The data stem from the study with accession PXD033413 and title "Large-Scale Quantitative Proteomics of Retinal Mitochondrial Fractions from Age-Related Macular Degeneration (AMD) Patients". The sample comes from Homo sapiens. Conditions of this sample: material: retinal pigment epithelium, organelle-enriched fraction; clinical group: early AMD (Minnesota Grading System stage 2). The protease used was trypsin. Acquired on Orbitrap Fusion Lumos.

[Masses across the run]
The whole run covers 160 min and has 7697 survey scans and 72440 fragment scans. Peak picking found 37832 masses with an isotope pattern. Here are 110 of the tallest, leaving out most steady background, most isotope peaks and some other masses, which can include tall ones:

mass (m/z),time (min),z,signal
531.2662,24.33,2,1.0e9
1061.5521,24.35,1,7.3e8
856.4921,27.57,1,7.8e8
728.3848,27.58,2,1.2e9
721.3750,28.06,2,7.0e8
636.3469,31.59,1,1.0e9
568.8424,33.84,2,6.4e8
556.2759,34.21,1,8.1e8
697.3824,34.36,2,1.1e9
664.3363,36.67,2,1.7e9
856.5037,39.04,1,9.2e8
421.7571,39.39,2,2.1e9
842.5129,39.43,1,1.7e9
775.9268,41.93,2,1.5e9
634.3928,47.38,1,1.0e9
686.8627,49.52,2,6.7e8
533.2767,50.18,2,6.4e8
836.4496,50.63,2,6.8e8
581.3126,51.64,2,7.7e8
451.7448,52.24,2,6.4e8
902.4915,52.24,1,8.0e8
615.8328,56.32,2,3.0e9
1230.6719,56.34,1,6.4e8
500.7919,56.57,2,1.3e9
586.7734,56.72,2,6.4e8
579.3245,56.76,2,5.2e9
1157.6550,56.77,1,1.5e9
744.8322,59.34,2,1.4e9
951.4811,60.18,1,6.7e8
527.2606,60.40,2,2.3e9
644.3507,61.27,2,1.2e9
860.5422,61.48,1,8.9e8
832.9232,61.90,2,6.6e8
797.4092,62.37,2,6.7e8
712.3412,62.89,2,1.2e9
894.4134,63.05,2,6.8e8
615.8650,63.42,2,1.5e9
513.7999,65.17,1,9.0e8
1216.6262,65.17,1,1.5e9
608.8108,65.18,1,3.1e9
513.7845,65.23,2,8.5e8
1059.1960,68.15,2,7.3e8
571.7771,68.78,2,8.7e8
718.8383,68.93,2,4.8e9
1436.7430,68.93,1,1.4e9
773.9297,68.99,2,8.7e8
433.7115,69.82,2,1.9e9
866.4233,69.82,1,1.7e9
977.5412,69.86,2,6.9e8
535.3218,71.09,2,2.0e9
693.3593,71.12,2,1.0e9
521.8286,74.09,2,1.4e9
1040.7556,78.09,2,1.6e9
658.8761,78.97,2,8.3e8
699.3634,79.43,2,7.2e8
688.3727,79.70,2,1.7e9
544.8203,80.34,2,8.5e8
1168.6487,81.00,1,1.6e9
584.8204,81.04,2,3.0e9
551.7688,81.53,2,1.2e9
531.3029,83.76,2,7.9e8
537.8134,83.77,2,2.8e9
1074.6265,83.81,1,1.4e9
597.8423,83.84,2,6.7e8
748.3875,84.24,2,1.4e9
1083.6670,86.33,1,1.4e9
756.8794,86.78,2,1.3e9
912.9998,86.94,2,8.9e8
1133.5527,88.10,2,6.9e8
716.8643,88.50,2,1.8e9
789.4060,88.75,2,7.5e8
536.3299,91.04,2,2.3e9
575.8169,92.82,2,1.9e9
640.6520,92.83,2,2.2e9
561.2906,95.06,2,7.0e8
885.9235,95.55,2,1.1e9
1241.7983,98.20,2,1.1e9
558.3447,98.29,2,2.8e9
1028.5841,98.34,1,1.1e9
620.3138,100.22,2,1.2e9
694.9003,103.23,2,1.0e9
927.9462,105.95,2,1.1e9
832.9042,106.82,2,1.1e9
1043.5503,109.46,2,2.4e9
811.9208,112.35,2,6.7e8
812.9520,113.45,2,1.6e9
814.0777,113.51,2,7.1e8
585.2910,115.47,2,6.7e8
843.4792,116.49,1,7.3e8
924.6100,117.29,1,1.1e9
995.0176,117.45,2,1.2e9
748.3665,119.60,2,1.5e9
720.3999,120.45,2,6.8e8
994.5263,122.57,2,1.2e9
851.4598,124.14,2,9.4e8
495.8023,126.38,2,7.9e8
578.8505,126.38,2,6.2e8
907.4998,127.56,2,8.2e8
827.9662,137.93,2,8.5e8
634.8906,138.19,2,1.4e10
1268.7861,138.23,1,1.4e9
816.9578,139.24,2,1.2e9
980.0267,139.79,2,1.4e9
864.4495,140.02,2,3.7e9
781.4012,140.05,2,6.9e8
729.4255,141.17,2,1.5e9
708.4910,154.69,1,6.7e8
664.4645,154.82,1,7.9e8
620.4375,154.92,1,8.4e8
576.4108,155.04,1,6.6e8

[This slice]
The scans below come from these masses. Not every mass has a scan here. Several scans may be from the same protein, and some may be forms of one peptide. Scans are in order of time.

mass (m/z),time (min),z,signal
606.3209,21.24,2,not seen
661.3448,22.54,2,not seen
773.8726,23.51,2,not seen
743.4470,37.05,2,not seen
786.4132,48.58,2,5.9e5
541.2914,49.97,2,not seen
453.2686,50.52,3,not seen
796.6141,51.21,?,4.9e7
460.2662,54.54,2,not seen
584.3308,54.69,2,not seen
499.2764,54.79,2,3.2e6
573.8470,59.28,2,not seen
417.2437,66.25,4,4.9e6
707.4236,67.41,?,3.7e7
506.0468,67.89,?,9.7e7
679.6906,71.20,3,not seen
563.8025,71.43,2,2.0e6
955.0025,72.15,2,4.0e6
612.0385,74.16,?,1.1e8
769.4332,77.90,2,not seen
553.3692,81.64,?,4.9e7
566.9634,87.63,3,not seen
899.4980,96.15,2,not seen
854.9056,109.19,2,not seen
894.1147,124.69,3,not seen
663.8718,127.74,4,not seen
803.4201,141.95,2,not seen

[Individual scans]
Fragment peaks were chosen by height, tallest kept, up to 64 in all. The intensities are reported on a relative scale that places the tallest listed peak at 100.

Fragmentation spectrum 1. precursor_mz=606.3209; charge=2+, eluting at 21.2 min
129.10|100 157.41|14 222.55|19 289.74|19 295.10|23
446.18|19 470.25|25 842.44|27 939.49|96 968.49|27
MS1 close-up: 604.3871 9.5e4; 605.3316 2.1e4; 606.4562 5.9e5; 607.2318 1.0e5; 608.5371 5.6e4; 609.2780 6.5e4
Fragment matches: {"y8": 939.49, "y8++": 470.25}
First choice: KSGKPPLQNNE
Confidence: tentative, 40%

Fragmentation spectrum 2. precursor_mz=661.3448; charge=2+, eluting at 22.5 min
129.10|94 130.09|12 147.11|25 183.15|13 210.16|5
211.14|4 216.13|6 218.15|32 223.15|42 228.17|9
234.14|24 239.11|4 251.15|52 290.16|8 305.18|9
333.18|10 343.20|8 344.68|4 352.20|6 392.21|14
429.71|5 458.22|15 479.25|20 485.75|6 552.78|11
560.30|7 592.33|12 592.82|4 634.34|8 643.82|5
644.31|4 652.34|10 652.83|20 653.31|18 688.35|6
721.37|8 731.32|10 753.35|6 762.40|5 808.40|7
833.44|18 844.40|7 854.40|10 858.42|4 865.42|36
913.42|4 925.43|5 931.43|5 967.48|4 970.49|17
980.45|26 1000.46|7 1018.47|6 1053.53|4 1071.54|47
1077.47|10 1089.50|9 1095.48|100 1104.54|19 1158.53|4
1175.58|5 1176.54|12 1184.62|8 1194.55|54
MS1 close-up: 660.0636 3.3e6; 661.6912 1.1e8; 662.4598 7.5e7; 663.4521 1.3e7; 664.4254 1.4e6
Fragment matches: {"y1 +K": 147.11, "y2 +A": 218.15, "y3 +D": 333.18, "y6 +STL": 634.34, "y7 +Q": 762.40, "y8 +A": 833.44, "y9 +H": 970.49, "y9++": 485.75, "y10 +T": 1071.54, "y11 +L": 1184.62, "y11++": 592.82, "b2 +HL": 251.15, "b3 +T": 352.20, "b5 +HA": 560.30, "b6 +Q": 688.35, "b6++": 344.68, "b10": 1104.54, "b10++": 552.78, "b11 +A": 1175.58, "y1-H2O": 129.10, "y1-NH3": 130.09, "y10-H2O": 1053.53, "b8-H2O": 858.42, "b8-H2O++": 429.71, "a2": 223.15, "p-H2O++": 652.34, "p-NH3++": 652.83}
First choice: HLTHAQSTLDAK
Confidence: confident, 99%
Apparently also in the isolation window: KVDDGSELSSASK, 2+, precursor 661.82. Ions: b2 228.17, y2 234.14, y3 305.18, b3 343.20, y4 392.21, b4 458.22, y5 479.25, y6 592.33, y7 721.37, b7 731.32, y8 808.40, y9 865.42, b9 931.43, y10 980.45, b10 1018.47, b11 1089.50, y11 1095.48, y12 1194.55

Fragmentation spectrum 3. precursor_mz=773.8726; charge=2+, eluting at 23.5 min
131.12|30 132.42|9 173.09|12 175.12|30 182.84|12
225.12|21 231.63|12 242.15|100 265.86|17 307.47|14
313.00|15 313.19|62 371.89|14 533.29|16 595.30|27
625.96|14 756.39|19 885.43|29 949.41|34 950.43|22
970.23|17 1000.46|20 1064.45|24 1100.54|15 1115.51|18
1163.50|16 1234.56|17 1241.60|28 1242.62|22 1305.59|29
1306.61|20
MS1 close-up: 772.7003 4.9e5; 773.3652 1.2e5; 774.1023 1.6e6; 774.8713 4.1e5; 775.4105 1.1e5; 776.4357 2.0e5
Fragment matches: {"y4": 533.29, "y8": 949.41, "y9 +D": 1064.45, "y11 +AV": 1234.56, "y12 +A": 1305.59, "b2 +LQ": 242.15, "b3 +A": 313.19, "y12-CH4SO": 1241.60, "b2-NH3": 225.12}
First choice: LQAAVDGPM[Oxidation]DKKEE
Confidence: fairly confident, 90%

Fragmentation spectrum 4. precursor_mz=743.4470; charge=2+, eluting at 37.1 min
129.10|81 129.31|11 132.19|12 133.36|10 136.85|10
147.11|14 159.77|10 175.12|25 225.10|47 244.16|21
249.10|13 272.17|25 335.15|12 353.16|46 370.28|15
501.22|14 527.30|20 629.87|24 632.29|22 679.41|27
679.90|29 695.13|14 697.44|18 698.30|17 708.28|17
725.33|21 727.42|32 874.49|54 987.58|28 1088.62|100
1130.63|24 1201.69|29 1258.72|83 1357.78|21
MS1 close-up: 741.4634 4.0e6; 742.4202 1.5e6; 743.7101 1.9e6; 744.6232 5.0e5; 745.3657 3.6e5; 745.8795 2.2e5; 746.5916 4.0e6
Fragment matches: {"y1 +K": 147.11, "y4 +SHR": 527.30, "y6 +TV": 727.42, "y7 +F": 874.49, "y8 +L": 987.58, "y9 +T": 1088.62, "y10 +I": 1201.69, "y11 +G": 1258.72, "y11++": 629.87, "y12 +V": 1357.78, "y12++": 679.41, "y1-H2O": 129.10, "internal SH": 225.10}
First choice: KVGITLFTVSHRK
Confidence: confident, 99%

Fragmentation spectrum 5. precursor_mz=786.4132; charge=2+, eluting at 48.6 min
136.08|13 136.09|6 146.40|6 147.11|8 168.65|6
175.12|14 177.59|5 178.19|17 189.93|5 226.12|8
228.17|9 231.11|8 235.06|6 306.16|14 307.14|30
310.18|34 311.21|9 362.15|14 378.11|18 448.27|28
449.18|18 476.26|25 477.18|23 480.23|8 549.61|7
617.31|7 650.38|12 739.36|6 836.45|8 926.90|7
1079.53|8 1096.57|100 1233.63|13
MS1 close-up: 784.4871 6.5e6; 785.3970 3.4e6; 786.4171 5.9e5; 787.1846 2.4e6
Fragment matches: {"y1 +R": 175.12, "y5": 650.38, "y6 +W": 836.45, "y8 +PY": 1096.57, "y9 +H": 1233.63, "y9++": 617.31, "b3 +AGP": 226.12, "b5 +LH": 476.26, "y8-NH3": 1079.53, "a5": 448.27, "imm Y": 136.08}
First choice: AGPLHPYWPQHLR
Confidence: confident, 99%

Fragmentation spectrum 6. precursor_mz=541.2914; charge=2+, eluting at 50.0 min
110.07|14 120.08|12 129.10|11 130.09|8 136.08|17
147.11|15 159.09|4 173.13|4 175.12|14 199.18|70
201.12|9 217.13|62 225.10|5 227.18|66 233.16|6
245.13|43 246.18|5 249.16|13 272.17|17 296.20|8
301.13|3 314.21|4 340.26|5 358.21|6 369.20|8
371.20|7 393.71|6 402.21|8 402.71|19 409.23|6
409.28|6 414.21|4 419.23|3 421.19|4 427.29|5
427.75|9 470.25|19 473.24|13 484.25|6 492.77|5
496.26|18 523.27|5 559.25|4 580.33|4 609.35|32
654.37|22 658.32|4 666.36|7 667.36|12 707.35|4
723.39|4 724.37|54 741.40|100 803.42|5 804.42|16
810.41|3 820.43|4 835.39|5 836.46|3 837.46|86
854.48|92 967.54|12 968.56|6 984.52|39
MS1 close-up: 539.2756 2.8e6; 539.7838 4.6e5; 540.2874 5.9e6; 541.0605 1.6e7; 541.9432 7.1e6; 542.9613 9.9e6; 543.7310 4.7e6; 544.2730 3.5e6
Fragment matches: {"y1 +R": 175.12, "y2 +P": 272.17, "y3 +H": 409.23, "y4 +S": 496.26, "y5 +L": 609.35, "y6 +D": 724.37, "y7 +L": 837.46, "y7++": 419.23, "y8 +F": 984.52, "y8++": 492.77, "b2 +PF": 245.13, "b3 +L": 358.21, "b4 +D": 473.24, "b7 +LSH": 810.41, "y6-NH3": 707.35, "y7-NH3": 820.43, "a2": 217.13, "internal LS-CO": 173.13, "internal LS": 201.12, "internal SH": 225.10, "imm H": 110.07, "imm F": 120.08}
First choice: PFLDLSHPR
Confidence: confident, 99%

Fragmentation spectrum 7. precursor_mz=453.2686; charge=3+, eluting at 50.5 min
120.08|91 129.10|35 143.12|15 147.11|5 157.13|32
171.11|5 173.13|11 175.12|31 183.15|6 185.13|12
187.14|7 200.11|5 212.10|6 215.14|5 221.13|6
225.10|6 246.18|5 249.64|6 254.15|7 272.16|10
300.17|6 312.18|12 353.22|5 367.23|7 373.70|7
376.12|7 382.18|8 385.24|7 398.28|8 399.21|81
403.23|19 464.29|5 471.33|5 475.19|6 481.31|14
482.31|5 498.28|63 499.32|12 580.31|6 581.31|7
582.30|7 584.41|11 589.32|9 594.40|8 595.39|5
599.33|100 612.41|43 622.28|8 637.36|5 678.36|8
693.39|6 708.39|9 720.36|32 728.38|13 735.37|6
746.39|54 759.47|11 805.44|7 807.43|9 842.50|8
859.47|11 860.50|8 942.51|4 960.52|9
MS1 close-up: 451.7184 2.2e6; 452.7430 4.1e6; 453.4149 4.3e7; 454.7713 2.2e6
Relative to scan 4, this peptide measures about 128.10 Da lighter. Moved by the same mass: scan 4's y4 to 399.21 (y3 here), y6 to 599.33 (y5 here), y7 to 746.39 (y6 here), y8 to 859.47 (y7 here), y9 to 960.52 (y8 here).
Fragment matches: {"y1 +R": 175.12, "y2 +H": 312.18, "y3 +S": 399.21, "y3++": 200.11, "y4 +V": 498.28, "y4++": 249.64, "y5 +T": 599.33, "y5++": 300.17, "y6 +F": 746.39, "y6++": 373.70, "y7 +L": 859.47, "y8 +T": 960.52, "b4": 398.28, "b5 +T": 499.32, "b6 +L": 612.41, "b7 +F": 759.47, "y3-NH3": 382.18, "y5-H2O": 581.31, "y5-NH3": 582.30, "y6-H2O": 728.38, "y8-H2O": 942.51, "b5-H2O": 481.31, "b6-H2O": 594.40, "a5": 471.33, "a6": 584.41, "internal GI-CO": 143.12, "internal GI": 171.11, "internal IT-CO": 187.14, "internal IT": 215.14, "internal SH": 225.10, "internal GIT-H2O": 254.15, "internal GIT": 272.16, "internal GITL": 385.24, "imm F": 120.08}
First choice: KVGITLFTVSHR
Confidence: confident, 99%

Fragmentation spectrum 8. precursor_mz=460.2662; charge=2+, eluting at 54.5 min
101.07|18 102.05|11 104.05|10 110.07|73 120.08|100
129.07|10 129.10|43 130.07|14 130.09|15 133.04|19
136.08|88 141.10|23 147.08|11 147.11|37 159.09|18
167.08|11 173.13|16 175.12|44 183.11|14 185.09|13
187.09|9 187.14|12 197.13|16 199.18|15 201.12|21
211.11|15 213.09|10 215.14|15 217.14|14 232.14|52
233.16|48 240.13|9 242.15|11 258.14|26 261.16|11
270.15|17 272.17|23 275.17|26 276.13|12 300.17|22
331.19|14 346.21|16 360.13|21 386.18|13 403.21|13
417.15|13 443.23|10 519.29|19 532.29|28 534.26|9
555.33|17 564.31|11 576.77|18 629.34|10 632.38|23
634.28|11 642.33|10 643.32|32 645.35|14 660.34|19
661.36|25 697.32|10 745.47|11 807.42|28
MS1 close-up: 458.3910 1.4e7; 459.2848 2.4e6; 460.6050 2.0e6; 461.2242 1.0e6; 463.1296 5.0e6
Fragment matches: {"y1 +K": 147.11, "y2 +Q": 275.17, "y4 +ML": 519.29, "y5 +I": 632.38, "y6 +L": 745.47, "b5": 532.29, "y1-H2O": 129.10, "y1-NH3": 130.09, "y2-NH3": 258.14, "b3-H2O": 270.15, "a2": 147.08, "imm Q": 101.07, "imm M": 104.05}
First choice: SSLIMLQK
Confidence: fairly confident, 95%

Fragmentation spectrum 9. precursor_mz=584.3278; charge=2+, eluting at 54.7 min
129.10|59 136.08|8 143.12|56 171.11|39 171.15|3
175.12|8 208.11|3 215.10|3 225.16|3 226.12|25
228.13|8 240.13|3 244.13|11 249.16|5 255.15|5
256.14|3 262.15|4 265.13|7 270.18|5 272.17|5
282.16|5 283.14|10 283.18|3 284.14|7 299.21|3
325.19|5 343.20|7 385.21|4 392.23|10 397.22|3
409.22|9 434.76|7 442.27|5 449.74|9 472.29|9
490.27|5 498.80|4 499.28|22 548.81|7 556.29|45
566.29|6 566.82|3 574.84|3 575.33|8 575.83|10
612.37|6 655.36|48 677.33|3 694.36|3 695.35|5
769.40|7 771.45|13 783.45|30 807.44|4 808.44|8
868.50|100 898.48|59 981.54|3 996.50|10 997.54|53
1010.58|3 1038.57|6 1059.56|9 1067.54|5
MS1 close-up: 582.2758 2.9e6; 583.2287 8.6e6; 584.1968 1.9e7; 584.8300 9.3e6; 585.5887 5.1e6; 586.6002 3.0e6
Fragment matches: {"y1 +R": 175.12, "y2 +S": 262.15, "y3 +F": 409.22, "y4 +F": 556.29, "y5 +V": 655.36, "y6 +K": 783.45, "y6++": 392.23, "y7 +D": 898.48, "y7++": 449.74, "y8 +V": 997.54, "y8++": 499.28, "y9++ +V": 548.81, "b2 +AV": 171.11, "b3 +V": 270.18, "b4 +D": 385.21, "b6 +KV": 612.37, "y8-H2O++": 490.27, "a2": 143.12, "p-H2O++": 575.33, "internal VD": 215.10, "internal DK": 244.13, "internal VDK": 343.20, "internal VVDK": 442.27}
First choice: AVVDKVFFSR
Confidence: confident, 99%
Apparently also in the isolation window: GNKPWISLPR, 2+, precursor 584.33. Ions: y2 272.17, b4 397.22, y4 472.29, y6 771.45, y7 868.50

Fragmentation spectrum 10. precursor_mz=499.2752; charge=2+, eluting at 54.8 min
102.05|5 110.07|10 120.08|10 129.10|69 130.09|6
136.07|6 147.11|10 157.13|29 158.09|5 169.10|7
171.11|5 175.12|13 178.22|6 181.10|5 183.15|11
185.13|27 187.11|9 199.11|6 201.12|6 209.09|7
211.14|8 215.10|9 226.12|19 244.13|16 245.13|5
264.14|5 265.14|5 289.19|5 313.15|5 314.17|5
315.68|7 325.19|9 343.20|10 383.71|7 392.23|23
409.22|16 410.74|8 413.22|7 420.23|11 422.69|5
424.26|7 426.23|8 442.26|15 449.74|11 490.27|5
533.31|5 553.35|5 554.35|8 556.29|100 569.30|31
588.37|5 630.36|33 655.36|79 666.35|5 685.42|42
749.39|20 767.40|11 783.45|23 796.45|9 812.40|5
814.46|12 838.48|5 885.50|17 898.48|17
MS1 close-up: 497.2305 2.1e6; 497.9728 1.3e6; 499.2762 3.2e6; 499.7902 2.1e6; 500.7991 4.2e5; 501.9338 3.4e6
Against scan 9, this peptide measures about 170.11 Da lighter. Recurring here: scan 9's y1, y3, y4, y5, y6, y6++, y7 and y7++. Moved by the same mass: scan 9's b4 to 215.10 (b2 here), b6 to 442.26 (b4 here).
Fragment matches: {"y1 +R": 175.12, "y3 +FS": 409.22, "y4 +F": 556.29, "y5 +V": 655.36, "y6 +K": 783.45, "y6++": 392.23, "y7 +D": 898.48, "y7++": 449.74, "b2 +VD": 215.10, "b3 +K": 343.20, "b4 +V": 442.26, "y1-NH3": 158.09, "y2-NH3": 245.13, "y6-NH3++": 383.71, "b3-H2O": 325.19, "b4-H2O": 424.26, "a2": 187.11, "p-H2O++": 490.27, "internal DK": 244.13, "imm F": 120.08}
First choice: VDKVFFSR
Confidence: confident, 99%

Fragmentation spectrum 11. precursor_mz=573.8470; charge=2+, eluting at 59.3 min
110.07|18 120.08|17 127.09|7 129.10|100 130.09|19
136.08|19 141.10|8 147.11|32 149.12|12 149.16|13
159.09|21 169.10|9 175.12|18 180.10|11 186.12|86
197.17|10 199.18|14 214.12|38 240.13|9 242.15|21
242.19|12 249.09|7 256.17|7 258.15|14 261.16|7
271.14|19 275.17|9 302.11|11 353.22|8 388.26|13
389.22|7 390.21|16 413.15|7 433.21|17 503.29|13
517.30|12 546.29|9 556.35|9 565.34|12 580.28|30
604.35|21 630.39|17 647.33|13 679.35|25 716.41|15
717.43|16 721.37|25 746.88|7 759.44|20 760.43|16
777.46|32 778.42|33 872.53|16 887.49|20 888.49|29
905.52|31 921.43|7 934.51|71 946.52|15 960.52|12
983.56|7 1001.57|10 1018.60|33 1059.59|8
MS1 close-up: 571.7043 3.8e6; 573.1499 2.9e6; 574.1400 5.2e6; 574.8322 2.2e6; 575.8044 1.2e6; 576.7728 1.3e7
Fragment matches: {"y1 +K": 147.11, "y2 +Q": 275.17, "y3 +L": 388.26, "y4 +E": 517.30, "y6 +FL": 777.46, "y7 +Q": 905.52, "y8 +L": 1018.60, "b2 +KL": 242.19, "b5 +QFL": 630.39, "b6 +E": 759.44, "b7 +L": 872.53, "y1-H2O": 129.10, "y1-NH3": 130.09, "y2-NH3": 258.15, "y6-NH3": 760.43, "y7-H2O": 887.49, "y7-NH3": 888.49, "y8-NH3": 1001.57, "b3-NH3": 353.22, "b8-NH3": 983.56, "p-NH3++": 565.34, "internal LQF": 389.22, "imm F": 120.08}
First choice: KLQFLELQK
Confidence: confident, 99%

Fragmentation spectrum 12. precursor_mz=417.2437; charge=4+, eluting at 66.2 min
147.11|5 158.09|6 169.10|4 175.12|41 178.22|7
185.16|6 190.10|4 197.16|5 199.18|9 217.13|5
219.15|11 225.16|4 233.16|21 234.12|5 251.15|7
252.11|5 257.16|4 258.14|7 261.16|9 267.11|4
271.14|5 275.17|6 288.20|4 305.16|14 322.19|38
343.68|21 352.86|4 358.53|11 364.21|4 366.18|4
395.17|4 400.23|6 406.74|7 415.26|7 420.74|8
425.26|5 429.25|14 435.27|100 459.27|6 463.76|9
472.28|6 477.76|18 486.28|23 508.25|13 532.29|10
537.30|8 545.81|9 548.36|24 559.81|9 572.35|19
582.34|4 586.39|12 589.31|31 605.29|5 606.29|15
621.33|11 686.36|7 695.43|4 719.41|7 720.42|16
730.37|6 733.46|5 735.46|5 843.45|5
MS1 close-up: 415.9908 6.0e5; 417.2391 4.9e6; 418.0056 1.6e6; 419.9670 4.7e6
Fragment matches: {"y1 +R": 175.12, "y2 +F": 322.19, "y3 +L": 435.27, "y4 +I": 548.36, "y5 +F": 695.43, "b7++": 429.25, "b8++ +N": 486.28, "b9++ +F": 559.81, "y1-NH3": 158.09, "y2-NH3": 305.16, "b2-NH3": 225.16, "b7-NH3++": 420.74, "b8-NH3++": 477.76, "internal FI-CO": 233.16, "internal HL": 251.15, "internal HN": 252.11, "internal FI": 261.16, "internal EH": 267.11}
First choice: KLVEHLHNFILFR
Confidence: confident, 99%

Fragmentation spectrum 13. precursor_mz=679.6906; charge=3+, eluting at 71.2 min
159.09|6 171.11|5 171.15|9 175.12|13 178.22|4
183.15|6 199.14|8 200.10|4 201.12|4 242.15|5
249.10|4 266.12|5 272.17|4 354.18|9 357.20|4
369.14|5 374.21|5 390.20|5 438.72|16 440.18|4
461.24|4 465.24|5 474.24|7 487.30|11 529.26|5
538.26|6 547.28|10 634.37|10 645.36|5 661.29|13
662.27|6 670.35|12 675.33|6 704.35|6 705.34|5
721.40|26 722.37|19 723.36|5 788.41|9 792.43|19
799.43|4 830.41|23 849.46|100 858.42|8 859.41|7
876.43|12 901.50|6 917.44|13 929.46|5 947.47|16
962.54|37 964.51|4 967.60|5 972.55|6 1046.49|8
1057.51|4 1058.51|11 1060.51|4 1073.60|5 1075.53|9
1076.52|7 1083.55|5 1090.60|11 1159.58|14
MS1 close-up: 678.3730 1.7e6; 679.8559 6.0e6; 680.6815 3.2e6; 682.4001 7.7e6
Fragment matches: {"y1 +R": 175.12, "y3 +QA": 374.21, "y4 +L": 487.30, "y5 +F": 634.37, "y6 +S": 721.40, "y7 +A": 792.43, "y8 +G": 849.46, "y9 +L": 962.54, "y10 +Q": 1090.60, "b2 +QH": 266.12, "b10": 876.43, "b10++": 438.72, "b11 +A": 947.47, "b11++": 474.24, "b12 +Q": 1075.53, "b12++": 538.26, "b2-NH3": 249.10, "b8-H2O": 704.35, "b8-NH3": 705.34, "b10-H2O": 858.42, "b10-NH3": 859.41, "b11-H2O": 929.46, "b11-H2O++": 465.24, "b12-H2O": 1057.51, "b12-NH3": 1058.51, "b12-H2O++": 529.26, "internal LG": 171.11, "internal AQ": 200.10, "internal QL": 242.15, "internal PGAQ": 354.18}
First choice: QHLGATGGPGAQLGASFLQAR
Confidence: confident, 99%

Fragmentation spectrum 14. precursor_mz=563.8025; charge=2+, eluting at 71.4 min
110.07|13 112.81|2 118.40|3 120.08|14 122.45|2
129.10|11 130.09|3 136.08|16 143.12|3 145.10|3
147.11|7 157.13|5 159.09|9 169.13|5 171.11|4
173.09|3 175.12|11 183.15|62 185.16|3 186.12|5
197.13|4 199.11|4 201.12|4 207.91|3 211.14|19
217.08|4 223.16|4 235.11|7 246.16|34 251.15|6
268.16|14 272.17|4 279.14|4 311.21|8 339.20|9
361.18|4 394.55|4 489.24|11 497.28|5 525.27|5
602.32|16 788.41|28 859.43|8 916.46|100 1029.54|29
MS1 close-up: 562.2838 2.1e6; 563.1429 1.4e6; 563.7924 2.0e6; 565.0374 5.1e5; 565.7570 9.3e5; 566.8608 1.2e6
Fragment matches: {"y1 +R": 175.12, "y2 +A": 246.16, "y3 +D": 361.18, "y4 +Q": 489.24, "y5 +L": 602.32, "y6 +W": 788.41, "y7 +A": 859.43, "y8 +G": 916.46, "y9 +L": 1029.54, "b2 +PL": 211.14, "b3 +G": 268.16, "b4 +A": 339.20, "b5 +W": 525.27, "a2": 183.15, "a4": 311.21, "a5": 497.28, "internal LG-CO": 143.12, "internal LG": 171.11, "imm W": 159.09}
First choice: PLGAWLQDAR
Confidence: confident, 99%

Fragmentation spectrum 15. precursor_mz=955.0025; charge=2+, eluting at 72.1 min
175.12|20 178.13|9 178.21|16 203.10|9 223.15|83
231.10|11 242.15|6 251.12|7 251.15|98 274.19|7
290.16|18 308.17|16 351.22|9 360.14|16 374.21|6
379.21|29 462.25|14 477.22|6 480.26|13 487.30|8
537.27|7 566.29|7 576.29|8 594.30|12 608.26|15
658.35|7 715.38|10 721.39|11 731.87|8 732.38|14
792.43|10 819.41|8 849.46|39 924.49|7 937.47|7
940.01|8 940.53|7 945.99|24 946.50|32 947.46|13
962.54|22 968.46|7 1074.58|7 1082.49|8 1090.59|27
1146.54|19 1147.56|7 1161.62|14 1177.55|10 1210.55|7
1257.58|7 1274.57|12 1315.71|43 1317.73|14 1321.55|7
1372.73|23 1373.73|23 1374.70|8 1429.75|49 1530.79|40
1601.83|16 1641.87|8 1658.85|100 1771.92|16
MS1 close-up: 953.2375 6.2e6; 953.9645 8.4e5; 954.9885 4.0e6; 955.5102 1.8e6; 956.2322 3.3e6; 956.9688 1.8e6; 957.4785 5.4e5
Relative to scan 13, the neutral mass is about 128.06 Da lighter. Recurring here: scan 13's y1, y3, y4, y6, y7, y8, y9 and y10. Shifted by that mass: that scan's b11 to 819.41 (b10 here), b12 to 947.46 (b11 here).
Fragment matches: {"y1 +R": 175.12, "y3 +QA": 374.21, "y4 +L": 487.30, "y6 +SF": 721.39, "y7 +A": 792.43, "y8 +G": 849.46, "y9 +L": 962.54, "y10 +Q": 1090.59, "y11 +A": 1161.62, "y13 +PG": 1315.71, "y13++": 658.35, "y14 +G": 1372.73, "y15 +G": 1429.75, "y15++": 715.38, "y16 +T": 1530.79, "y17 +A": 1601.83, "y18 +G": 1658.85, "y19 +L": 1771.92, "b2 +HL": 251.15, "b3 +G": 308.17, "b4 +A": 379.21, "b5 +T": 480.26, "b6 +G": 537.27, "b7 +G": 594.30, "b10 +PGA": 819.41, "b11 +Q": 947.46, "b3-H2O": 290.16, "b5-H2O": 462.25, "b7-H2O": 576.29, "a2": 223.15, "a4": 351.22, "p-H2O++": 945.99, "p-NH3++": 946.50, "internal QL": 242.15, "y14 13C": 1373.73}
First choice: HLGATGGPGAQLGASFLQAR
Confidence: confident, 99%

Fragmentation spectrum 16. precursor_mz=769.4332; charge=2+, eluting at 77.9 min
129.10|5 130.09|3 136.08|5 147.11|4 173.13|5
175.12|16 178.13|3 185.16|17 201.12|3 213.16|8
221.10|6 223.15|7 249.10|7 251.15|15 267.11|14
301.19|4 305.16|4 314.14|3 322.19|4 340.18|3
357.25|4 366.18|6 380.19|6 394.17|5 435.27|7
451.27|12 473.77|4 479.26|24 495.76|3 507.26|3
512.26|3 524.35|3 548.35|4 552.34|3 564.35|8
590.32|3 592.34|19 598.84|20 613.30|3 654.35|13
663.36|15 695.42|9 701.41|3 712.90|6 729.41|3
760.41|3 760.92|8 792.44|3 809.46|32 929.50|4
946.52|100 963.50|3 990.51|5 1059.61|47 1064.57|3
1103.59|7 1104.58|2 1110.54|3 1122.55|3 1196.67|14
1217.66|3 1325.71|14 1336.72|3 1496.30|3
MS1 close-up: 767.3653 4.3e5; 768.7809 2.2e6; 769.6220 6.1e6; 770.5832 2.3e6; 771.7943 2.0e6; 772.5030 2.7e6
Relative to scan 12, the neutral mass is about 128.09 Da lighter. Recurring here: scan 12's y1, y2, y3, y4 and y5. Moved by the same mass, divided by the ion's charge: scan 12's b9++ to 495.76 (b8++ here).
Fragment matches: {"y1 +R": 175.12, "y2 +F": 322.19, "y3 +L": 435.27, "y4 +I": 548.35, "y5 +F": 695.42, "y6 +N": 809.46, "y7 +H": 946.52, "y7++": 473.77, "y8 +L": 1059.61, "y9 +H": 1196.67, "y9++": 598.84, "y10 +E": 1325.71, "y10++": 663.36, "y11++ +V": 712.90, "b2 +LV": 213.16, "b4 +EH": 479.26, "b5 +L": 592.34, "b6 +H": 729.41, "b8 +NF": 990.51, "b8++": 495.76, "y2-NH3": 305.16, "y6-NH3": 792.44, "y7-NH3": 929.50, "y9-NH3++": 590.32, "y10-H2O++": 654.35, "a2": 185.16, "a4": 451.27, "a5": 564.35, "a6": 701.41, "p-NH3++": 760.92, "internal HL-CO": 223.15, "internal EH-H2O": 249.10, "internal HL": 251.15, "internal EH": 267.11, "internal VEH": 366.18, "internal EHL": 380.19, "internal LHNF": 512.26}
First choice: LVEHLHNFILFR
Confidence: confident, 99%

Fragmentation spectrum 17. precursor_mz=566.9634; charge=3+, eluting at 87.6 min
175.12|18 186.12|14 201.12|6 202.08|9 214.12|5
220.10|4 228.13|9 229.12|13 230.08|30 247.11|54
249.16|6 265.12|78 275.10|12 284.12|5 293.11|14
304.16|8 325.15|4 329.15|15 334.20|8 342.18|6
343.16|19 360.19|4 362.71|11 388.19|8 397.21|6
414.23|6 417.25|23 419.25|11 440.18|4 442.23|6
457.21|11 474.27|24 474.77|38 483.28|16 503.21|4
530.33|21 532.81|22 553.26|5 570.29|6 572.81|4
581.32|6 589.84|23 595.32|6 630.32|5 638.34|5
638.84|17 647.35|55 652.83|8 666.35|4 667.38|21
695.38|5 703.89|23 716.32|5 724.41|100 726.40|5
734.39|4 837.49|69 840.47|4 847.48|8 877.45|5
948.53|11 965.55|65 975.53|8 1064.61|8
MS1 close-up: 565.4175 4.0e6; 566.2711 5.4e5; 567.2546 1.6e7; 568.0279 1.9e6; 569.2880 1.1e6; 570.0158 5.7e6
Fragment matches: {"y1 +R": 175.12, "y2 +E": 304.16, "y3 +L": 417.25, "y4 +I": 530.33, "y5 +H": 667.38, "y5++": 334.20, "y6 +G": 724.41, "y6++": 362.71, "y7 +L": 837.49, "y7++": 419.25, "y8 +Q": 965.55, "y8++": 483.28, "y9 +V": 1064.61, "y9++": 532.81, "y10++ +N": 589.84, "y11++ +D": 647.35, "y12++ +L": 703.89, "b2 +EY": 293.11, "y8-NH3": 948.53, "y8-H2O++": 474.27, "y8-NH3++": 474.77, "y10-NH3++": 581.32, "y11-H2O++": 638.34, "y11-NH3++": 638.84, "y12-NH3++": 695.38, "b2-H2O": 275.10, "b3-H2O": 388.19, "b4-H2O": 503.21, "b6-H2O": 716.32, "a2": 265.12, "internal NV-CO": 186.12, "internal LD-CO": 201.12, "internal NV": 214.12, "internal VQ": 228.13, "internal LD": 229.12, "internal DN": 230.08, "internal DNV": 329.15, "internal NVQ": 342.18, "internal LDN": 343.16, "internal LDNV": 442.23, "internal DNVQ": 457.21}
First choice: EYLDNVQLGHILER
Confidence: confident, 99%

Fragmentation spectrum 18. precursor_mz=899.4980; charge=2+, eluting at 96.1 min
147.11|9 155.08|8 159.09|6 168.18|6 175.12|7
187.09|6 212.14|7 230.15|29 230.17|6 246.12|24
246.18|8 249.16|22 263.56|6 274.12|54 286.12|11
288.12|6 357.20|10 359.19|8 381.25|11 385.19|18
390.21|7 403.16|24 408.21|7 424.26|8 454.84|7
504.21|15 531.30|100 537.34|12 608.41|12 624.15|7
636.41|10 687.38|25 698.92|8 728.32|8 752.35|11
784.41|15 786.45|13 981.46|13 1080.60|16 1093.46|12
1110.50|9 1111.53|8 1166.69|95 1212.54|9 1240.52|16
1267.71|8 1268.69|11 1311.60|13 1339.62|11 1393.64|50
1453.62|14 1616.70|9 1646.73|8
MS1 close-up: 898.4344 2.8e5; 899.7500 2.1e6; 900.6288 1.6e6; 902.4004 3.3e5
Fragment matches: {"y1 +K": 147.11, "y2 +V": 246.18, "y5 +PGM": 531.30, "y7 +GV": 687.38, "y8 +V": 786.45, "y12": 1166.69, "b2 +SW": 274.12, "b3 +E": 403.16, "b4 +T": 504.21, "b12": 1267.71, "a2": 246.12, "internal PG": 155.08, "internal TK-H2O": 212.14, "internal TK": 230.15, "internal PGM": 286.12, "internal ETK": 359.19, "internal PGLL": 381.25, "internal VPGM": 385.19, "internal PGLLVG": 537.34, "imm W": 159.09}
First choice: SWETKPGLLVGVPGMVK
Confidence: confident, 99%

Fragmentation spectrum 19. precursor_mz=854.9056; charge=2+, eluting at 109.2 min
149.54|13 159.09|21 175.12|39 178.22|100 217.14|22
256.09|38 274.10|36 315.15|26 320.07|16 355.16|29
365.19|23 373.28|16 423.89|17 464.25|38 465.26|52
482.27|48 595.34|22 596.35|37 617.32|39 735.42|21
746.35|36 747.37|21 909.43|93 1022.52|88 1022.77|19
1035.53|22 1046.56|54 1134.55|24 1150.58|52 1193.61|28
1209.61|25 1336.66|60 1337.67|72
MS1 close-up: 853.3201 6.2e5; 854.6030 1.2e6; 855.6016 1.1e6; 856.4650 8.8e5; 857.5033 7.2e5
Fragment matches: {"y1 +R": 175.12, "y4 +WQQ": 617.32, "y5 +E": 746.35, "y6 +Y": 909.43, "y7 +L": 1022.52, "y8 +Q": 1150.58, "y9 +W": 1336.66, "b3 +DGT": 274.10, "b3-H2O": 256.09, "b4-H2O": 355.16, "internal WQ": 315.15, "imm W": 159.09, "y9 13C": 1337.67}
First choice: DGTVWQLYEWQQR
Confidence: confident, 99%

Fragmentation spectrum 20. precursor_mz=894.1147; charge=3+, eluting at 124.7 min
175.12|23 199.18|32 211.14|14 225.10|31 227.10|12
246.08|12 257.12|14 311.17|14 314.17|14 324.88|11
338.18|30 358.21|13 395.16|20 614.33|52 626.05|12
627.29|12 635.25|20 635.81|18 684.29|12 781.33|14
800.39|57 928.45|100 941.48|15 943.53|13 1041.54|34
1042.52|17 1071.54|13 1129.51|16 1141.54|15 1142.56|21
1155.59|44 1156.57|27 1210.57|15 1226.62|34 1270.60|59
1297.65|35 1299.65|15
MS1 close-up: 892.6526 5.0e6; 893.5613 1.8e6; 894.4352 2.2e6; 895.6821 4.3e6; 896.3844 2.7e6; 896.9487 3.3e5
Fragment matches: {"y1 +R": 175.12, "y2 +Y": 338.18, "y4 +YL": 614.33, "y6 +AD": 800.39, "y7 +Q": 928.45, "y8 +I": 1041.54, "y9 +N": 1155.59, "y10 +A": 1226.62, "y11 +A": 1297.65, "b8": 941.48, "b10 +EA": 1141.54, "b11 +E": 1270.60, "b11++": 635.81, "b11-NH3++": 627.29, "a2": 199.18, "internal AAN": 257.12}
First choice: LLNNGDKWEAEIAANIQADYLYR
Confidence: confident, 99%

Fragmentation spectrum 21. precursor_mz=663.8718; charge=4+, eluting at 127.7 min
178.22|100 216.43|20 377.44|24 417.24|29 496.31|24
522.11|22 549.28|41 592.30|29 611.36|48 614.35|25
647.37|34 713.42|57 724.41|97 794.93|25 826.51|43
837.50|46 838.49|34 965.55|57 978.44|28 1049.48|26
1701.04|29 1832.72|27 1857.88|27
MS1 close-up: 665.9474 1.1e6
Compared with scan 17, this peptide measures about 953.59 Da heavier. The peaks in common include scan 17's y3, y6, y7 and y8.
Fragment matches: {"y3 +LER": 417.24, "y6 +GHI": 724.41, "y7 +L": 837.50, "y8 +Q": 965.55, "y16+++": 647.37, "b6": 614.35, "b7 +V": 713.42, "b8 +L": 826.51, "b14++": 794.93}
First choice: KGISDLVLKEYLDNVQLGHILER
Confidence: fairly confident, 90%

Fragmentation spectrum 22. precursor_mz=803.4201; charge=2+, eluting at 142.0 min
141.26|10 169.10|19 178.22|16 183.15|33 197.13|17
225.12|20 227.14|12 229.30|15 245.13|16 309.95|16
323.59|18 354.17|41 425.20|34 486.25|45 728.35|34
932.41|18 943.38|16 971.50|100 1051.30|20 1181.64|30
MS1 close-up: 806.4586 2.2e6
Fragment matches: {"y9": 971.50, "y9++": 486.25, "y11 +PL": 1181.64, "b2 +[Gln->pyro-Glu]-QL": 225.12, "b3 +E": 354.17, "b4 +A": 425.20, "y2-NH3": 227.14, "a2": 197.13, "internal AP": 169.10}
First choice: [Gln->pyro-Glu]-QLEAPLPPMMASLPK
Confidence: fairly confident, 90%

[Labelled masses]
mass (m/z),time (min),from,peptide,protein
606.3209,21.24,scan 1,KSGKPPLQNNE (only a guess),"ABCD3, if the peptide is right"
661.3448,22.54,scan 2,HLTHAQSTLDAK,EBP
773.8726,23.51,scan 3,LQAAVDGPM[Oxidation]DKKEE,BCAP31
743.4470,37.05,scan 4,KVGITLFTVSHRK,ABCD3
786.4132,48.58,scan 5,AGPLHPYWPQHLR,EBP
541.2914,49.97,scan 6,PFLDLSHPR,ABCD3
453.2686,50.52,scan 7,KVGITLFTVSHR,ABCD3
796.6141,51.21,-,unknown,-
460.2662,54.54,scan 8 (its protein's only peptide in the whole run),SSLIMLQK,GRAMD1C (rests on one peptide)
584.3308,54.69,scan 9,AVVDKVFFSR,ABCD3
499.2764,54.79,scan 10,VDKVFFSR,ABCD3
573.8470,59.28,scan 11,KLQFLELQK,RINT1
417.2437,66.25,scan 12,KLVEHLHNFILFR,ABCD3
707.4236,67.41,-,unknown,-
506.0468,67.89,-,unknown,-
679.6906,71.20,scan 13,QHLGATGGPGAQLGASFLQAR,CLN6
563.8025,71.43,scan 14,PLGAWLQDAR,PLEC
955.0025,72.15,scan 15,HLGATGGPGAQLGASFLQAR,CLN6
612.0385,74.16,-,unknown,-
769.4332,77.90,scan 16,LVEHLHNFILFR,ABCD3
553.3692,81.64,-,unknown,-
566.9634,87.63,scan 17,EYLDNVQLGHILER,ABCD3
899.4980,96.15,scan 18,SWETKPGLLVGVPGMVK,GGT7
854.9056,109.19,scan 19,DGTVWQLYEWQQR,PLEKHA7
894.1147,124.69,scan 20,LLNNGDKWEAEIAANIQADYLYR,NDUFS8
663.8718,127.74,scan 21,KGISDLVLKEYLDNVQLGHILER,ABCD3
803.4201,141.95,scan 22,[Gln->pyro-Glu]-QLEAPLPPMMASLPK,MRS2

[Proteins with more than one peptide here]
- Scans 2 and 5: 2 peptides of 3-beta-hydroxysteroid-Delta(8),Delta(7)-isomerase (EBP, Q15125). These scans cover residues 5-17 and 210-221 of its 230 residues.
- Scans 4, 6, 7, 9, 10, 12, 16, 17 and 21: 9 peptides of ATP-binding cassette sub-family D member 3 (ABCD3, P28288). These scans cover residues 57-66, 298-310, 336-344, 535-557 and 615-627 of its 659 residues. Scan 1 may belong here too.
- Scans 13 and 15: 2 peptides of Ceroid-lipofuscinosis neuronal protein 6 (CLN6, Q9NWW5). These scans cover residues 8-28 of its 311 residues.